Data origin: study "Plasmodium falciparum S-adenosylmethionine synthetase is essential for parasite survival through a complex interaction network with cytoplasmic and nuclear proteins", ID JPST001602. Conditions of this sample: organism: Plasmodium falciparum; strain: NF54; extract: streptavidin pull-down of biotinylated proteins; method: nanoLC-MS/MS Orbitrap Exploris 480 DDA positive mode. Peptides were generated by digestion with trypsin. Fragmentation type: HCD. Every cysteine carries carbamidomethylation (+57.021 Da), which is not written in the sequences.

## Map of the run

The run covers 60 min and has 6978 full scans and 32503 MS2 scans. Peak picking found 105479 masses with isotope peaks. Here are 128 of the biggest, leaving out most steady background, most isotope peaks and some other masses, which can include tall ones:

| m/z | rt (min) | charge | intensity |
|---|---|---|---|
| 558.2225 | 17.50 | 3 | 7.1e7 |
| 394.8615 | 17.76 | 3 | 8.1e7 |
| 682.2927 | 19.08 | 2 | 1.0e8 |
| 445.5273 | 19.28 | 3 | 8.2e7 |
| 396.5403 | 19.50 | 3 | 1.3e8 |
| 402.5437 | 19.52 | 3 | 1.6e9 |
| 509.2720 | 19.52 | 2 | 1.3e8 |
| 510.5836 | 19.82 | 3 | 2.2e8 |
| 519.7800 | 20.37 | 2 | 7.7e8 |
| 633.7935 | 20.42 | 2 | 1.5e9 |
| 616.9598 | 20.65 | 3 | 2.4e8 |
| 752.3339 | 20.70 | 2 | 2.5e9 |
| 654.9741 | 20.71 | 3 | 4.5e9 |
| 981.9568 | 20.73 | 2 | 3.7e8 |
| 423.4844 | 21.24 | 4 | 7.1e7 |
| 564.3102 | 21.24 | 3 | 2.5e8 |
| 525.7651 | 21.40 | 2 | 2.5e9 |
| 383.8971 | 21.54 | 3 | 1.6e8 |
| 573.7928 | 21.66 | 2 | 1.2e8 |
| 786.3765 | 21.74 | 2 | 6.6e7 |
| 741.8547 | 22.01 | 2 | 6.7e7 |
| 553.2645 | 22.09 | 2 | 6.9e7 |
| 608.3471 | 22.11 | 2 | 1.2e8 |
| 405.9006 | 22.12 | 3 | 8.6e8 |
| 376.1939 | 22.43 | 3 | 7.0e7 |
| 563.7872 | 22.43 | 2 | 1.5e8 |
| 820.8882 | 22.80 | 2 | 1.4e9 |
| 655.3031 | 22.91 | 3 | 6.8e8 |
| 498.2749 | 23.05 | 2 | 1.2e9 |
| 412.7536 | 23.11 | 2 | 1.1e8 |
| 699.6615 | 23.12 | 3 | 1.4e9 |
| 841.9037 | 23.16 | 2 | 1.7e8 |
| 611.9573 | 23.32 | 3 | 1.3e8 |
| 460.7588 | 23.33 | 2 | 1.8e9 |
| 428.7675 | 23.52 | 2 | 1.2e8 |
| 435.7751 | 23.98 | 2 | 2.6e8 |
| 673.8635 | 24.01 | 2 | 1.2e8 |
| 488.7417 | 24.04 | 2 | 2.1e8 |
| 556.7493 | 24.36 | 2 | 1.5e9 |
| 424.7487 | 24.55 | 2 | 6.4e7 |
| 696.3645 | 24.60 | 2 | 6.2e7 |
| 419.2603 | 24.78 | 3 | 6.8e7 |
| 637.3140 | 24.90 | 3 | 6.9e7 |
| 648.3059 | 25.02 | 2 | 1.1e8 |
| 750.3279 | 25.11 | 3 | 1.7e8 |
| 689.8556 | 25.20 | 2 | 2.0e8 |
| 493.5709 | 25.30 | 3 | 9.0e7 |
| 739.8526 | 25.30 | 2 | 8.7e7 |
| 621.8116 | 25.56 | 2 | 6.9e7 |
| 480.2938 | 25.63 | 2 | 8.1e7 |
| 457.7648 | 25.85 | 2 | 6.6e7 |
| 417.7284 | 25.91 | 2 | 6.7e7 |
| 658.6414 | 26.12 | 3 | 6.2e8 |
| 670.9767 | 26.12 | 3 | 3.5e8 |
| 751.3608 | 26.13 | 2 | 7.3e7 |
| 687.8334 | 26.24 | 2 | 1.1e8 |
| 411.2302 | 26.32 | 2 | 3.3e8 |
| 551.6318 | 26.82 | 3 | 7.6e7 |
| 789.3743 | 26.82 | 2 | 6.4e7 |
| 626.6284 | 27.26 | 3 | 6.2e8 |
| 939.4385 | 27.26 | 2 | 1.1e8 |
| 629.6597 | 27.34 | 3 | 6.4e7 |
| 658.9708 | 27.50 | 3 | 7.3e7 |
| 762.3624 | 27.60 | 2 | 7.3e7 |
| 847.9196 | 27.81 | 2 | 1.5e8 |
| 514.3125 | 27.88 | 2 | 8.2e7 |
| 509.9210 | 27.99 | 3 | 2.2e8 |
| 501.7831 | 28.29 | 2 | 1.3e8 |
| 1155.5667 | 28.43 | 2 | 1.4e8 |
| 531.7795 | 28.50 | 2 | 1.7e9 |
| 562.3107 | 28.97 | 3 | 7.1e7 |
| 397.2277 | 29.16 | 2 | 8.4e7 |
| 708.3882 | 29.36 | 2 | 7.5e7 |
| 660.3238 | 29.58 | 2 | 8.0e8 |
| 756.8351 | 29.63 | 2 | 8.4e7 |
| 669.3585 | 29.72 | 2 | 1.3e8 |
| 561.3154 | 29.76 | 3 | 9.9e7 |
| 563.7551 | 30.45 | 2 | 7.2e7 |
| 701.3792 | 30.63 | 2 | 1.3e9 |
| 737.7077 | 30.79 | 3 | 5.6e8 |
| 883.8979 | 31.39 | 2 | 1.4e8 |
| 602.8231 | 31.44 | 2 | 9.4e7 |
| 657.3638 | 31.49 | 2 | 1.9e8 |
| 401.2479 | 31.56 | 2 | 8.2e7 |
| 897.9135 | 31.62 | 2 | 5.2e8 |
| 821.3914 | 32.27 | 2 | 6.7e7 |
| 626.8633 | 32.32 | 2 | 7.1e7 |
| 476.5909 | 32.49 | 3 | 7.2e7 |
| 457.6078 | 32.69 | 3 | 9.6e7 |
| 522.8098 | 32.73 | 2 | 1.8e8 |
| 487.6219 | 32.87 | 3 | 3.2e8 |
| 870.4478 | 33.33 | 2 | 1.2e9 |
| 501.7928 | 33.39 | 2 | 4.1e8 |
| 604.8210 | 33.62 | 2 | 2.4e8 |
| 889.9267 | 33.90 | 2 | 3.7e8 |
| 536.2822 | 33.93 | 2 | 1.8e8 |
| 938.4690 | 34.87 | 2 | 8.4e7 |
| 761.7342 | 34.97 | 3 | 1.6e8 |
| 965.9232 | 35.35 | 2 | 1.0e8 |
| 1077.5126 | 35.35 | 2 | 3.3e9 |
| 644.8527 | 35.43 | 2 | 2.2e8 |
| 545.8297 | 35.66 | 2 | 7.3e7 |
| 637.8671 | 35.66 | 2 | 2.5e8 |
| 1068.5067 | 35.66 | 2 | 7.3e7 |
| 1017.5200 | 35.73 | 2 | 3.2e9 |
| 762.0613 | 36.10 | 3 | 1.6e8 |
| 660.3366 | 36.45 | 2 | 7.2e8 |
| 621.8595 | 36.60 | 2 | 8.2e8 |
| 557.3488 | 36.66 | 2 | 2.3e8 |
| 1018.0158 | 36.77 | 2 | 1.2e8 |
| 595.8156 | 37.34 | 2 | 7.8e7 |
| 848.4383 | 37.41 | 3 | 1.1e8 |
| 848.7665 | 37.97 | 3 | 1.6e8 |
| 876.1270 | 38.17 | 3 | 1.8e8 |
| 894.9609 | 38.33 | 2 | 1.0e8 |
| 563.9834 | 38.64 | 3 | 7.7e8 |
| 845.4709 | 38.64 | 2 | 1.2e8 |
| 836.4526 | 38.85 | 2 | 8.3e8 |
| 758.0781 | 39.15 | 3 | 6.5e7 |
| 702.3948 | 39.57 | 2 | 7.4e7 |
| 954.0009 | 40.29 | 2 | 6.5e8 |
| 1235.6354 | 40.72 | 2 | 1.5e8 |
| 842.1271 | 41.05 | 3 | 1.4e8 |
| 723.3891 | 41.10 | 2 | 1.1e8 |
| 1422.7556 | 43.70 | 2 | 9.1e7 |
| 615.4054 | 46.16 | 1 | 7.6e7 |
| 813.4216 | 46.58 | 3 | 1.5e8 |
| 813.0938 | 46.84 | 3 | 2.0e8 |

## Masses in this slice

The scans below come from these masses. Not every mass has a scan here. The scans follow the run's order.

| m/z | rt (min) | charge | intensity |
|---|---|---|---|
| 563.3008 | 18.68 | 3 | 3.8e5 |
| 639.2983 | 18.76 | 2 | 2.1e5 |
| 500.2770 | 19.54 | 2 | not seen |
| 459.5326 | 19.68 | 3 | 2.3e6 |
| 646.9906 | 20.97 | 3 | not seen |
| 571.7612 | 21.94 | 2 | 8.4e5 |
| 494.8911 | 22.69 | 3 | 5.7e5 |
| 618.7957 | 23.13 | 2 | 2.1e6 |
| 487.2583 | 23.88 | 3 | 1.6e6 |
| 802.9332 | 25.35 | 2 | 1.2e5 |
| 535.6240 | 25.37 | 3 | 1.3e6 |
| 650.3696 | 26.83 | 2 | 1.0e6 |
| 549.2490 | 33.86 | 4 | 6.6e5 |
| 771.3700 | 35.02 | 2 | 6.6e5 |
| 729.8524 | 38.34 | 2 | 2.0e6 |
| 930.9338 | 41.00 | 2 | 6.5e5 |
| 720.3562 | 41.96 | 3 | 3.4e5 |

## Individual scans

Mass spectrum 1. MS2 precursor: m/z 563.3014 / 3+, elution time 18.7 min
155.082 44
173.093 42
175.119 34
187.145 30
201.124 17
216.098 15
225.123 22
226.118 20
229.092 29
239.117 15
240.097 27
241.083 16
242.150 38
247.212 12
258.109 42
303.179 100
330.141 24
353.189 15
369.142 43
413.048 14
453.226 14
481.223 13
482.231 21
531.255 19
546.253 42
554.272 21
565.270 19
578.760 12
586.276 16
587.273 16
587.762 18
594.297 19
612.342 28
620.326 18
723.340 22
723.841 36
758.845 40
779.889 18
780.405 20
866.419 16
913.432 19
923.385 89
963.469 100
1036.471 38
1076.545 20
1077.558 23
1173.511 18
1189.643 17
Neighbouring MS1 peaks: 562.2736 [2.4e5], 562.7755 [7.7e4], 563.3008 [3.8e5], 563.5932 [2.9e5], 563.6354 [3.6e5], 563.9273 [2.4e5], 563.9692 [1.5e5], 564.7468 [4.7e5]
Proposed peptide: IQEQLISQQSEEKK (90%)
Ion assignments: y8+ = 963.469, b2+ = 242.150, b5+ = 612.342, b2-NH3+ = 225.123, b4-NH3+ = 482.231, y9+ = 1076.545, y5+ = 620.326, y10+ = 1189.643, b3-H2O+ = 353.189

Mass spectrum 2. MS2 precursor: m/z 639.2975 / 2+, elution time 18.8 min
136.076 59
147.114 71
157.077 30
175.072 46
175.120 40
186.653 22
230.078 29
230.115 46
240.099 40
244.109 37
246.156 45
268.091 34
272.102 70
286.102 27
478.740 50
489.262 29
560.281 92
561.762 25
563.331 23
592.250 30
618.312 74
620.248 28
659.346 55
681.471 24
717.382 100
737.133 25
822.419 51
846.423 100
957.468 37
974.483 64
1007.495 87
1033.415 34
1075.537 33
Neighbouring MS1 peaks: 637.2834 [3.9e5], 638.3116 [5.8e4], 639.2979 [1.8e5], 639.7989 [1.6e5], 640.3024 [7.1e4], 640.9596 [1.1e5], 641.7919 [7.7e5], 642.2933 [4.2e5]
Proposed peptide: DSTQEVEDNIK (99%)
Ion assignments: y7+ = 846.423, y6+ = 717.382, y5+ = 618.312, y1+ = 147.114, y8+ = 974.483, y8-H2O++ = 478.740, internal-TQ = 230.115, a2+ = 175.072, y9+ = 1075.537, internal-DN = 230.078, b3-H2O+ = 286.102

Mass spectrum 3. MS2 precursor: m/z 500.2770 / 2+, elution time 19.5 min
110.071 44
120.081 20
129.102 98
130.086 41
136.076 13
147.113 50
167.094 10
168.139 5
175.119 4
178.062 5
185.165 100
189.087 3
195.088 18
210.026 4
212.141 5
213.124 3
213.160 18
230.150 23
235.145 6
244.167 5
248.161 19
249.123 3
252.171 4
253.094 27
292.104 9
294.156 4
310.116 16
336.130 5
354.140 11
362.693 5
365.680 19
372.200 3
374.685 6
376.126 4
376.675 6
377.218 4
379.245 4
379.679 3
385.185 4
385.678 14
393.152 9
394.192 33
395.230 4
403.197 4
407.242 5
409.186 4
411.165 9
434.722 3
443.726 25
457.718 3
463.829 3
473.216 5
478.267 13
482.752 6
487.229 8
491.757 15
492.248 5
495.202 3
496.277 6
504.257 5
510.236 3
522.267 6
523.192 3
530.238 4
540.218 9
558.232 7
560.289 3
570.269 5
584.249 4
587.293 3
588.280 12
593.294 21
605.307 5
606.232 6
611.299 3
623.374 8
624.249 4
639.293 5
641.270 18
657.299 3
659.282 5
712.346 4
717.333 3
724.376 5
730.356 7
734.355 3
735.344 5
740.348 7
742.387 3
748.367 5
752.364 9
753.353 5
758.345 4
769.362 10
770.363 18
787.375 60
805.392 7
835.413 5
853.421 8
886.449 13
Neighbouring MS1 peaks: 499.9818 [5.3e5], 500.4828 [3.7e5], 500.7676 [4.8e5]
Proposed peptide: unidentified

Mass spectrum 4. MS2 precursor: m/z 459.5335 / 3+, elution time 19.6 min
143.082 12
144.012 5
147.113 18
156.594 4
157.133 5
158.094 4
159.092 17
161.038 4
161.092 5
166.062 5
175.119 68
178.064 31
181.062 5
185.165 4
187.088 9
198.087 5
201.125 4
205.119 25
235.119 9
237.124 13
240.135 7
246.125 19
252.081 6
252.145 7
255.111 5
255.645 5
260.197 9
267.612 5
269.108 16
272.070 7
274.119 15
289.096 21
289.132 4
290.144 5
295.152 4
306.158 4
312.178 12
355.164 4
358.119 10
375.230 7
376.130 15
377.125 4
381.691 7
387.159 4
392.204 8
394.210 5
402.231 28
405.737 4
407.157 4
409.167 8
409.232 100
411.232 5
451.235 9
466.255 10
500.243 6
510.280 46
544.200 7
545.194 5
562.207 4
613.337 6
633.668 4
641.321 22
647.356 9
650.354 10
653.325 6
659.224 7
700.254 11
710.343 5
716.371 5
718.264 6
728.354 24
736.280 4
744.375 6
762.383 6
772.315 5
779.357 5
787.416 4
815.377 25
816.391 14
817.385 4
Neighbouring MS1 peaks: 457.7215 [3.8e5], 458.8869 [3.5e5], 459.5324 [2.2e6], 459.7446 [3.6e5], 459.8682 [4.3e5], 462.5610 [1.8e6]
Proposed peptide: CQSWSSMTPHR (99%)
Ion assignments: y3+ = 409.232, y1+ = 175.119, y4+ = 510.280, y3++ = 205.119, y7+ = 815.377, y6+ = 728.354, y5+ = 641.321, b2+ = 289.096, internal-SW-CO = 246.125, W immonium = 159.092, b3+ = 376.130, internal-SW = 274.119, y2+ = 312.178, b3-H2O+ = 358.119, internal-PH = 235.119, y3-NH3+ = 392.204, b2-NH3+ = 272.070, b4-H2O+ = 544.200, b6-H2O+ = 718.264, y6-H2O+ = 710.343, y4++ = 255.645, y2-NH3+ = 295.152, y2++ = 156.594, b4+ = 562.207, y1-NH3+ = 158.094, b6+ = 736.280

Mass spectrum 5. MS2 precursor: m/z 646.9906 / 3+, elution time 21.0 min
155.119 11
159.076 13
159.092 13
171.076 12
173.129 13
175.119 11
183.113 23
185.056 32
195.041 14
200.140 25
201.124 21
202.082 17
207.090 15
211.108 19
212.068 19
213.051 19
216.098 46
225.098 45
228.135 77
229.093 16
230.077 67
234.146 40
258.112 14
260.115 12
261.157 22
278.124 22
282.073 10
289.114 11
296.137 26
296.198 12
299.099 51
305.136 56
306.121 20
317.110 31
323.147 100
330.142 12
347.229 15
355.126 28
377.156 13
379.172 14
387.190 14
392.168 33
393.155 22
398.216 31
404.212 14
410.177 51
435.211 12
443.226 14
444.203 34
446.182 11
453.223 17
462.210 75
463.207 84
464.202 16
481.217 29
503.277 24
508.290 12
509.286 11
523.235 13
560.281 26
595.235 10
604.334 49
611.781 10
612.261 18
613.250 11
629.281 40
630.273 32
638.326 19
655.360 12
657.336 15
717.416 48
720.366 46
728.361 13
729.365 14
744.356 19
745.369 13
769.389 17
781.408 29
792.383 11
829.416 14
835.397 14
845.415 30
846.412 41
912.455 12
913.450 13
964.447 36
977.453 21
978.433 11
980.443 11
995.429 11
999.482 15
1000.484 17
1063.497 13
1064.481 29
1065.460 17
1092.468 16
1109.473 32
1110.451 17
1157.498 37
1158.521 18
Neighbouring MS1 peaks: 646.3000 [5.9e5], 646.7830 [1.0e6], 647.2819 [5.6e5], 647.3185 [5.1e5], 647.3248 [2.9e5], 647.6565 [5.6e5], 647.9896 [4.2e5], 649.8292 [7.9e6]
Proposed peptide: TNNVHEQDGNILTVQEK (90%)
Ion assignments: y5+ = 604.334, y6+ = 717.416, b2+ = 216.098, b10+ = 1109.473, y4+ = 503.277, y3-NH3+ = 387.190, y3+ = 404.212, b3+ = 330.142, b9+ = 995.429, b11++ = 611.781

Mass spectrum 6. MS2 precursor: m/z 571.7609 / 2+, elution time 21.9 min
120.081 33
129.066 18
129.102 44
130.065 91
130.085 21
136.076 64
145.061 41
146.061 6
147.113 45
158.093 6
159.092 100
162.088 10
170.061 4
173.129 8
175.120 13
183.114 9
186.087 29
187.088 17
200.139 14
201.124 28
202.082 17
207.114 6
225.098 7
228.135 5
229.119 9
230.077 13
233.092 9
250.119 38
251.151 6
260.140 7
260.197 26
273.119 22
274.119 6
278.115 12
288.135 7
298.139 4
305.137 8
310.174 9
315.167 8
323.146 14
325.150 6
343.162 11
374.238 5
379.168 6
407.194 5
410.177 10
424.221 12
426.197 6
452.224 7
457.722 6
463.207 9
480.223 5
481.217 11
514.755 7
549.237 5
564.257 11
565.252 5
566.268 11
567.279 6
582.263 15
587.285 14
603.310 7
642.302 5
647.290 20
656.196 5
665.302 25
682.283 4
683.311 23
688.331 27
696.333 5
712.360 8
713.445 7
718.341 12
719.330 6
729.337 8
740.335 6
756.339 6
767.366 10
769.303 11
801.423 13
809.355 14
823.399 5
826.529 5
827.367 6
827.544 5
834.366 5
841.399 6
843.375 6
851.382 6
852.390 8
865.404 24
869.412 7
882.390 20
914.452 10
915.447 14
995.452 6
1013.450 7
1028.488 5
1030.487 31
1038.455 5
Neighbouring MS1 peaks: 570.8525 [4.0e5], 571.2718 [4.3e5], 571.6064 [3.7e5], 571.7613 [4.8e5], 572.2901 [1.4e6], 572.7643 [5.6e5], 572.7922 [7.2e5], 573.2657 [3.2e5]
Proposed peptide: NYFDNDNIK (95%)
Ion assignments: Y immonium = 136.076, y1+ = 147.113, y1-H2O+ = 129.102, a2+ = 250.119, F immonium = 120.081, y2+ = 260.197, y7+ = 865.404, y1-NH3+ = 130.085, y6+ = 718.341, b2+ = 278.115, internal-DNI = 343.162, y5+ = 603.310, y3+ = 374.238, y8+ = 1028.488

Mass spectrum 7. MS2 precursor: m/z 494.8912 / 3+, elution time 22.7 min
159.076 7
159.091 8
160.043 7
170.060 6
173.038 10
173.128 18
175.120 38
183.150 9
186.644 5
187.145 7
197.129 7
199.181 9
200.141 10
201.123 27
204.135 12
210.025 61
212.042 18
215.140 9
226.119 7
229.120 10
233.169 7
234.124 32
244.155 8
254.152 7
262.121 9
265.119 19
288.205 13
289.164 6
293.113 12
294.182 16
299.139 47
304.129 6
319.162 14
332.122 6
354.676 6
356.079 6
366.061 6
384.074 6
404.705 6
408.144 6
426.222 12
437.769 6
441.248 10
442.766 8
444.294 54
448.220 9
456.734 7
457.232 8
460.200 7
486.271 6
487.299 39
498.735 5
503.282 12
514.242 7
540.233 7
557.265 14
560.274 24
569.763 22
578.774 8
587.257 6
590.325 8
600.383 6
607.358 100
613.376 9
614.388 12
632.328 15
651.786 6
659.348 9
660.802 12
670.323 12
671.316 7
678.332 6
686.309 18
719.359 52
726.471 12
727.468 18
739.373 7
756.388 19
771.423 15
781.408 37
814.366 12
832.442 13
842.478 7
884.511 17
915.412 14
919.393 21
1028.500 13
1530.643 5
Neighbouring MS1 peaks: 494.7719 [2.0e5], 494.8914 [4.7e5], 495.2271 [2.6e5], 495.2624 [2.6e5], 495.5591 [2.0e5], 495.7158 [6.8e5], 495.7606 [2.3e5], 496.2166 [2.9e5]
Proposed peptide: YYEDNKNDFFK (90%)
Ion assignments: a2+ = 299.139, y9-H2O++ = 569.763, y2+ = 294.182, y5+ = 670.323, y3+ = 441.248, y7-NH3++ = 448.220, y9++ = 578.774, y8++ = 514.242, y7++ = 456.734, y10-NH3++ = 651.786
Looks chimeric with: ASLSEALDGK [z=2] - b2+ = 159.076, y2+ = 204.135, y3+ = 319.162, y5+ = 503.282, y6+ = 632.328, y7+ = 719.359, y8+ = 832.442

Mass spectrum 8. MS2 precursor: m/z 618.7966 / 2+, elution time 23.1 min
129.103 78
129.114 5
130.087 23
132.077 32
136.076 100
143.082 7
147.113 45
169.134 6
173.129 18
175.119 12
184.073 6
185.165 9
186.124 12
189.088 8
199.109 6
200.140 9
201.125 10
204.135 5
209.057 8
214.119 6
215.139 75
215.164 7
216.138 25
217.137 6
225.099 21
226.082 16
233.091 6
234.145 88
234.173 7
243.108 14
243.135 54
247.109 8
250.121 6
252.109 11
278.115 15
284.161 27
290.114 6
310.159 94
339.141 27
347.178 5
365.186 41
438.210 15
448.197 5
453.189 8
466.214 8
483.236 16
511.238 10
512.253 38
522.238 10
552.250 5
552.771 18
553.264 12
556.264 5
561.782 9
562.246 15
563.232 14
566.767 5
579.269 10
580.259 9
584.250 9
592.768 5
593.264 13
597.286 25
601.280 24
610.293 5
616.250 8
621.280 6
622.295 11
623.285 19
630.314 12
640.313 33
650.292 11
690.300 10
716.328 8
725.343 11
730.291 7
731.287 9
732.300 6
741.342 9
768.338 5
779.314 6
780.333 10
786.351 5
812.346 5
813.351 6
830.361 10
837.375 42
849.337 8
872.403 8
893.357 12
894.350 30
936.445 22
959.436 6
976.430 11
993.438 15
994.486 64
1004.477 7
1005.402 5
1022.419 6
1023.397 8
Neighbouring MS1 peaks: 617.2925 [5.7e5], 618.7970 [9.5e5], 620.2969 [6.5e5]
Proposed peptide: NQK[Biotin]QFMSK (90%)
Ion assignments: y2+ = 234.145, y1-H2O+ = 129.103, y6+ = 994.486, y1+ = 147.113, y3+ = 365.186, y4+ = 512.253, y5+ = 640.313, y2-H2O+ = 216.138, b3+ = 597.286, y1-NH3+ = 130.087, b2-H2O+ = 225.099, y5-NH3+ = 623.285, y7-H2O++ = 552.771, b2-NH3+ = 226.082, b2+ = 243.108, y7-NH3++ = 553.264, y5-H2O+ = 622.295, b4+ = 725.343, b3-H2O+ = 579.269, b3-NH3+ = 580.259, y7++ = 561.782, b5+ = 872.403, y3-H2O+ = 347.178

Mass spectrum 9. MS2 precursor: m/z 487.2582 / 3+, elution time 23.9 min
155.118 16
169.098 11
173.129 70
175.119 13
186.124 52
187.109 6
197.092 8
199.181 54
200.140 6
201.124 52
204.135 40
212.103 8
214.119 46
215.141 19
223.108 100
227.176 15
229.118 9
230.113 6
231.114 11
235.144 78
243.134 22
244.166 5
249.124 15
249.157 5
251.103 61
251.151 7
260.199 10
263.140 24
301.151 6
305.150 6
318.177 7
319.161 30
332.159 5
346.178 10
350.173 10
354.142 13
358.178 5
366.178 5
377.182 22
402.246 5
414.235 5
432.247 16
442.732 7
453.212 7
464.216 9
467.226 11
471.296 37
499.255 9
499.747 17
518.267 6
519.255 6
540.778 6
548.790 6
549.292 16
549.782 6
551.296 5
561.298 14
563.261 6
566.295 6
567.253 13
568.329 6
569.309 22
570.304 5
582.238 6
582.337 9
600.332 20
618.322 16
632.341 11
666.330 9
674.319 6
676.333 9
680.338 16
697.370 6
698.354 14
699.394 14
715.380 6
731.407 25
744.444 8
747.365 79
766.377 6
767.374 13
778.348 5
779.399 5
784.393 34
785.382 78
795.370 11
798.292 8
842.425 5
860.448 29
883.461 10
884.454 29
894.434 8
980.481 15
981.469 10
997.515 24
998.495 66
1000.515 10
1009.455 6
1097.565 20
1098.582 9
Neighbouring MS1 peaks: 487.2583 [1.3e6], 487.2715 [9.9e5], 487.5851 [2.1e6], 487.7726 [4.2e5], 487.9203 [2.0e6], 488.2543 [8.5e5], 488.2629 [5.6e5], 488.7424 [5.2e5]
Proposed peptide: LSYVNVSEHLNGK (99%)
Ion assignments: a2+ = 173.129, y2-H2O+ = 186.124, b2+ = 201.124, y2+ = 204.135, y7+ = 784.393, y9+ = 997.515, y6-NH3+ = 680.338, y9-NH3+ = 980.481, y7-NH3+ = 767.374, y8+ = 883.461, b3-H2O+ = 346.178, y9++ = 499.255, y3+ = 318.177, y5+ = 568.329, y3-NH3+ = 301.151, y10++ = 548.790, y6+ = 697.370, y7-H2O+ = 766.377, y2-NH3+ = 187.109, y5-NH3+ = 551.296, y4-NH3+ = 414.235

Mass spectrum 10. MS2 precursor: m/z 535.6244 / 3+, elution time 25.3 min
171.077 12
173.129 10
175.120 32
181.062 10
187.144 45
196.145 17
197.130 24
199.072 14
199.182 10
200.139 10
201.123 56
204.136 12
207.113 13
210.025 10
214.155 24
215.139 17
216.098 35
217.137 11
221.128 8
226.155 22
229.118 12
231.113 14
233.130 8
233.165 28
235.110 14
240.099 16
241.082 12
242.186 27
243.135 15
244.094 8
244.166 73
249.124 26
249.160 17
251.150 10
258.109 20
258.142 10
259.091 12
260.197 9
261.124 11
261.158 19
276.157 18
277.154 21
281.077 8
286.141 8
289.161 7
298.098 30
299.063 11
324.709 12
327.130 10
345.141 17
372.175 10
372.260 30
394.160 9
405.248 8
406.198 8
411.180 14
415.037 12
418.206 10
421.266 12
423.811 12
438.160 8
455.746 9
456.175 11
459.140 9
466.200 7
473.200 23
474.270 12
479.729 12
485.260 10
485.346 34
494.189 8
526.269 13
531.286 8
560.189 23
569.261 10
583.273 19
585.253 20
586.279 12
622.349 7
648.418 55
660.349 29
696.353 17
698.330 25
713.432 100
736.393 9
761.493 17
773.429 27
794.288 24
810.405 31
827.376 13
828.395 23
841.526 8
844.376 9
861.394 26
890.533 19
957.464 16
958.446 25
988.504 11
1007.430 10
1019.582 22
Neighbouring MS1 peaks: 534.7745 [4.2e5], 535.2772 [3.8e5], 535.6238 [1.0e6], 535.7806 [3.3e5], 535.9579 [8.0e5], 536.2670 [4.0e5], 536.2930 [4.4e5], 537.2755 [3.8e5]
Proposed peptide: TNEQIEEIYLKPK (99%)
Ion assignments: y2+ = 244.166, y5+ = 648.418, b2+ = 216.098, y4+ = 485.346, y3+ = 372.260, b4+ = 473.200, y8+ = 1019.582, y2-H2O+ = 226.155, y7+ = 890.533, b3+ = 345.141, y6+ = 761.493, b8+ = 957.464, b2-NH3+ = 199.072, b5+ = 586.279, y5++ = 324.709, b4-NH3+ = 456.175, b5-NH3+ = 569.261, b3-H2O+ = 327.130, internal-IEE = 372.175, internal-IEEI = 485.260, b7+ = 844.376, internal-EIY = 406.198, internal-YLK = 405.248, y10-NH3++ = 622.349

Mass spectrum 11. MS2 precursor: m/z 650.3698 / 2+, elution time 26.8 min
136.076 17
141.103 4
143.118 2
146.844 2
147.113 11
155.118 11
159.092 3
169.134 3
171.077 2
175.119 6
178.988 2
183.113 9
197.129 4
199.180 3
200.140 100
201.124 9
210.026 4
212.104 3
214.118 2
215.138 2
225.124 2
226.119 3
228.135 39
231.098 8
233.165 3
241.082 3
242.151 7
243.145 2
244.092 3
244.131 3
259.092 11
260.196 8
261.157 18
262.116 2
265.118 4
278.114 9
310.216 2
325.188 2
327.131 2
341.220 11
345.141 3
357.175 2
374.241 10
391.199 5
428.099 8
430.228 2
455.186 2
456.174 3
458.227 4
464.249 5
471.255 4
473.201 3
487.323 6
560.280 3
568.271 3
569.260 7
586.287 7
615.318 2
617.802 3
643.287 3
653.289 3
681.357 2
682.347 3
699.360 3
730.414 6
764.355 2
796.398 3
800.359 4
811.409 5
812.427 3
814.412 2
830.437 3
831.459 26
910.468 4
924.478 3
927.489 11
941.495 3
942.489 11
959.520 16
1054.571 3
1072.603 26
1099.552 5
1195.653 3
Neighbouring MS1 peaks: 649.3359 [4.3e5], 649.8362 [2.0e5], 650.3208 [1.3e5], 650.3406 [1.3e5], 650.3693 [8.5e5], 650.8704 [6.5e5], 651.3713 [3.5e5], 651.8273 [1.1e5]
Proposed peptide: NIIQTNELINK (99%)
Ion assignments: a2+ = 200.140, b2+ = 228.135, y9+ = 1072.603, y7+ = 831.459, y2+ = 261.157, y8+ = 959.520, y8-NH3+ = 942.489, b3+ = 341.220, y1+ = 147.113, y3+ = 374.241, internal-IQ = 242.151, y6+ = 730.414, y4+ = 487.323, internal-TNEL = 458.227, y8-H2O++ = 471.255, internal-NE = 244.092, y2-NH3+ = 244.131, internal-QTNE = 473.201, internal-TNE = 345.141, internal-TNE-H2O = 327.131, y2-H2O+ = 243.145

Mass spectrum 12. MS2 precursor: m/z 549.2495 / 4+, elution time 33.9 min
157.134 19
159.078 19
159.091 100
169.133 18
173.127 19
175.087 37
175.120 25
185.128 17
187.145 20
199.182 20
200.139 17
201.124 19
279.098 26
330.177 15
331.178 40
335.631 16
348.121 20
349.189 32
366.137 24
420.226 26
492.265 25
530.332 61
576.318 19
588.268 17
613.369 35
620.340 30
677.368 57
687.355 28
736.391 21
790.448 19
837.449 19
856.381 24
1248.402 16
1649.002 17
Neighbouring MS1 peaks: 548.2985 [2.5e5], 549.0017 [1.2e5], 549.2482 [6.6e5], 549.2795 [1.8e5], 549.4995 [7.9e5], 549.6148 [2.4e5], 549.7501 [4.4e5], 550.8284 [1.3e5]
Proposed peptide: no confident match

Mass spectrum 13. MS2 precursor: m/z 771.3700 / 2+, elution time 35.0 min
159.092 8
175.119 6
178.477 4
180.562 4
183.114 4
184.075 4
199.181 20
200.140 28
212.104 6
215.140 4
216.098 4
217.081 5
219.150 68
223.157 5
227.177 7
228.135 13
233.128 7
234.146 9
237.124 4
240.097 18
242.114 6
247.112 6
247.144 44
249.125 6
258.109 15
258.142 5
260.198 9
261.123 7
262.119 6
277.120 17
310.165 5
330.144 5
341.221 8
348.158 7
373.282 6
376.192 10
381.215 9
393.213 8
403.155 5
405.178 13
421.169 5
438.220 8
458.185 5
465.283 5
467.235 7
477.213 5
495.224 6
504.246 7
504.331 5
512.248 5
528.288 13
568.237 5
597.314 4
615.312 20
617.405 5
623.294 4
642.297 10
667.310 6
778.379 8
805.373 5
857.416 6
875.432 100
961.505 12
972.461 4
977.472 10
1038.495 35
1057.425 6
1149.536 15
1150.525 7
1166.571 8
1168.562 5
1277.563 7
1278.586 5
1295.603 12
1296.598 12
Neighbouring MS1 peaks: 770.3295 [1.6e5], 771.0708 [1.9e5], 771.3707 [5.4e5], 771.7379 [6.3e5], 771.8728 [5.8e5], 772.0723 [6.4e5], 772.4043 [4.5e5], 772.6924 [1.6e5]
Proposed peptide: VFEQYPYSFFSK (99%)
Ion assignments: y7+ = 875.432, a2+ = 219.150, b2+ = 247.144, y8+ = 1038.495, y5+ = 615.312, internal-EQ-H2O = 240.097, internal-FE = 277.120, internal-EQ = 258.109, y9-NH3+ = 1149.536, y4+ = 528.288, internal-FEQ = 405.178, y10+ 13C = 1296.598, y10+ = 1295.603, b3+ = 376.192, internal-PYSFF = 642.297, y2+ = 234.146, y3+ = 381.215, y6+ = 778.379, y9+ = 1166.571, y7++ = 438.220, internal-YP-CO = 233.128, internal-YP = 261.123, internal-PYS = 348.158, b4+ = 504.246, internal-PYSF = 495.224, internal-FE-CO = 249.125, y7-H2O+ = 857.416, b5+ = 667.310, internal-PYS-H2O = 330.144, y10-NH3+ = 1278.586, y5-H2O+ = 597.314

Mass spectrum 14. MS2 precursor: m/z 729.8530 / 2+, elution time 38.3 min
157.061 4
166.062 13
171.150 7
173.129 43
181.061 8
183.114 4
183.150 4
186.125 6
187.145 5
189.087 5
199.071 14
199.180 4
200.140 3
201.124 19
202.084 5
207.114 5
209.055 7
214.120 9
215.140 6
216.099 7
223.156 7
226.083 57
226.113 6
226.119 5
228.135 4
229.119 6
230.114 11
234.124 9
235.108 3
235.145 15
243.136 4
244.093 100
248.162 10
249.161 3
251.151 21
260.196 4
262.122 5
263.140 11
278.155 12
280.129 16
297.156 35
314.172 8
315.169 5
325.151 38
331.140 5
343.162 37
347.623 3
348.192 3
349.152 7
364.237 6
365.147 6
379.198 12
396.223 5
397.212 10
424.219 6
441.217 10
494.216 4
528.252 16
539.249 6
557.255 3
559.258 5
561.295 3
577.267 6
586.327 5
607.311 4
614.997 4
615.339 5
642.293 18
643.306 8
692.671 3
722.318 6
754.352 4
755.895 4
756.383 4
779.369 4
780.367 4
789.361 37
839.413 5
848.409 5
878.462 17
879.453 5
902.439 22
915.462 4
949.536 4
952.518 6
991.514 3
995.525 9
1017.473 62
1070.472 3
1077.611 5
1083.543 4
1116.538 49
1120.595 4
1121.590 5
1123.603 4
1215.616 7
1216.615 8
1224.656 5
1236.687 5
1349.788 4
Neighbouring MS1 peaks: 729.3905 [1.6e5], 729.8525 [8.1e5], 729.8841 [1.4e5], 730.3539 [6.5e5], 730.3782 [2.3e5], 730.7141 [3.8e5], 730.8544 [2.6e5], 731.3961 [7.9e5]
Proposed peptide: ENVVDIFNSYMK (99%)
Ion assignments: b2+ = 244.093, y8+ = 1017.473, b2-H2O+ = 226.083, y9+ = 1116.538, b3-H2O+ = 325.151, b3+ = 343.162, y6+ = 789.361, y7+ = 902.439, internal-DI-CO = 201.124, y5+ = 642.293, y4+ = 528.252, y2+ = 278.155, y3+ = 441.217, internal-FN-CO = 234.124, internal-NV = 214.120, y10+ 13C = 1216.615, internal-VVD = 314.172, a2+ = 216.099, internal-FNS = 349.152, y10+ = 1215.616, internal-NV-CO = 186.125, b4-H2O+ = 424.219, internal-DI = 229.119, b5-H2O+ = 539.249, internal-NSY = 365.147, internal-NS = 202.084, a3+ = 315.169, internal-FNS-H2O = 331.140, internal-FN = 262.122, b5+ = 557.255

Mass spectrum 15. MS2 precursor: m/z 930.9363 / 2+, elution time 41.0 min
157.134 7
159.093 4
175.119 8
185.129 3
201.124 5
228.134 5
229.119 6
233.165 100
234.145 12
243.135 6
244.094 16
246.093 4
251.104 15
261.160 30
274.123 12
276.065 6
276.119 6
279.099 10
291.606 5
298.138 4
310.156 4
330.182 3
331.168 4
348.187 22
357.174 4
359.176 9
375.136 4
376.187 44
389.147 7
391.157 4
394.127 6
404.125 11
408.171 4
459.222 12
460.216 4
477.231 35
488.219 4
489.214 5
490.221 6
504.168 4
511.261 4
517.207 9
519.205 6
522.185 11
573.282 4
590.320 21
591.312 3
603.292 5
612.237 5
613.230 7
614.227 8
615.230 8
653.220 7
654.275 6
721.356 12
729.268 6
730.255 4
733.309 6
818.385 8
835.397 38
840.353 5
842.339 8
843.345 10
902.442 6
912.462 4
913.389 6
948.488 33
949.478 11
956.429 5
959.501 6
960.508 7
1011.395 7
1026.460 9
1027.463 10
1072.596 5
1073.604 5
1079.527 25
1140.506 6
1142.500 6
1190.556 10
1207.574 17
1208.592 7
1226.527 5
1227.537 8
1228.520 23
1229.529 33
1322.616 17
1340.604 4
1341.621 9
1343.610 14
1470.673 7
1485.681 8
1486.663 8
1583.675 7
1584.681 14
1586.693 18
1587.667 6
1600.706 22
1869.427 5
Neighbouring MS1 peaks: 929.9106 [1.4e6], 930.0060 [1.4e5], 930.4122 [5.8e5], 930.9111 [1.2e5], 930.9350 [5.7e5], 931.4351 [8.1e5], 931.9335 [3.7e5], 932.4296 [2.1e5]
Proposed peptide: FIDYDQMINMIENSK (99%)
Ion assignments: a2+ = 233.165, b3+ = 376.187, y7+ = 835.397, y4+ = 477.231, y8+ = 948.488, b2+ = 261.160, y9+ = 1079.527, y13+ = 1600.706, y3+ = 348.187, y5+ = 590.320, y11+ = 1322.616, y10+ = 1207.574, internal-DQ = 244.094, internal-DY-CO = 251.104, y2+ = 234.145, y6+ = 721.356, y4-H2O+ = 459.222, internal-DYDQ = 522.185, y10-NH3+ = 1190.556, internal-DY = 279.099, b8+ 13C = 1027.463, internal-MIN = 359.176, b8+ = 1026.460, y12+ = 1485.681, y7-NH3+ = 818.385, y13-NH3+ = 1583.675, b7+ = 913.389, internal-ID = 229.119, b9+ = 1140.506, b5+ = 654.275, internal-IE = 243.135, internal-DYD = 394.127, internal-IN = 228.134, internal-ID-CO = 201.124, internal-DQM = 375.136, internal-DQMI = 488.219, y3-NH3+ = 331.168, y5-NH3+ = 573.282, internal-NM = 246.093, y3-H2O+ = 330.182

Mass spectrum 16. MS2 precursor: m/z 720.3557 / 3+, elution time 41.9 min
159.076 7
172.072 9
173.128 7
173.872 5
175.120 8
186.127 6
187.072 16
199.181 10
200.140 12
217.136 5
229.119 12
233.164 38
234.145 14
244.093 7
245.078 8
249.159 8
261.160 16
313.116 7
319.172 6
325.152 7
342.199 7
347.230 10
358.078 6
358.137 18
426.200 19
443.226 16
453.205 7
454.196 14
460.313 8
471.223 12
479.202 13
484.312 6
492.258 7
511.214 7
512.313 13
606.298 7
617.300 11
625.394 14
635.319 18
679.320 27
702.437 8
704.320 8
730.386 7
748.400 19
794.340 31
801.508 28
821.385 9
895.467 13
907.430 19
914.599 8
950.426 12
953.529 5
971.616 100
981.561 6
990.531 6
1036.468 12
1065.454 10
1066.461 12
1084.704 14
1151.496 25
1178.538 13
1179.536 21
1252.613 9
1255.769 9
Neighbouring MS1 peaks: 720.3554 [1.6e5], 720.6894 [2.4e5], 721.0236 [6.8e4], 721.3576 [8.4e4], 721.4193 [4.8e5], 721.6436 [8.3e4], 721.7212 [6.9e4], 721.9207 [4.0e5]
Proposed peptide: EHSPAIIFIDEIDSLCGSR (99%)
Ion assignments: y7+ = 794.340, y6+ = 679.320, y10+ = 1151.496, y8+ = 907.430, b7+ = 748.400, b6+ = 635.319, y4+ = 479.202, b8+ = 895.467, y9+ = 1036.468, b6-H2O+ = 617.300, b11+ = 1252.613, y1+ = 175.120, b7-H2O+ = 730.386, y3+ = 319.172, b9-H2O+ = 990.531

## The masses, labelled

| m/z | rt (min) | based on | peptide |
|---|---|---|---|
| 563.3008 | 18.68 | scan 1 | IQEQLISQQSEEKK |
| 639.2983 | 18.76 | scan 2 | DSTQEVEDNIK |
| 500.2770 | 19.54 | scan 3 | unassigned |
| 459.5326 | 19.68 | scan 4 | CQSWSSMTPHR |
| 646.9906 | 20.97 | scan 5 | TNNVHEQDGNILTVQEK |
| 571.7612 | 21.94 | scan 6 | NYFDNDNIK |
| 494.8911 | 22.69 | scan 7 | YYEDNKNDFFK |
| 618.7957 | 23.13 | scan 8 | NQK[Biotin]QFMSK |
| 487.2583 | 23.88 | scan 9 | LSYVNVSEHLNGK |
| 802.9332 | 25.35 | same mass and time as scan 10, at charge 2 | TNEQIEEIYLKPK |
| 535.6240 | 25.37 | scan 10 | TNEQIEEIYLKPK |
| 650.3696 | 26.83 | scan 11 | NIIQTNELINK |
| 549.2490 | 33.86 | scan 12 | unassigned |
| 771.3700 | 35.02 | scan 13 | VFEQYPYSFFSK |
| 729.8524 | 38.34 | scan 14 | ENVVDIFNSYMK |
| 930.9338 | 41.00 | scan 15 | FIDYDQMINMIENSK |
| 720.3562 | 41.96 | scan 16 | EHSPAIIFIDEIDSLCGSR |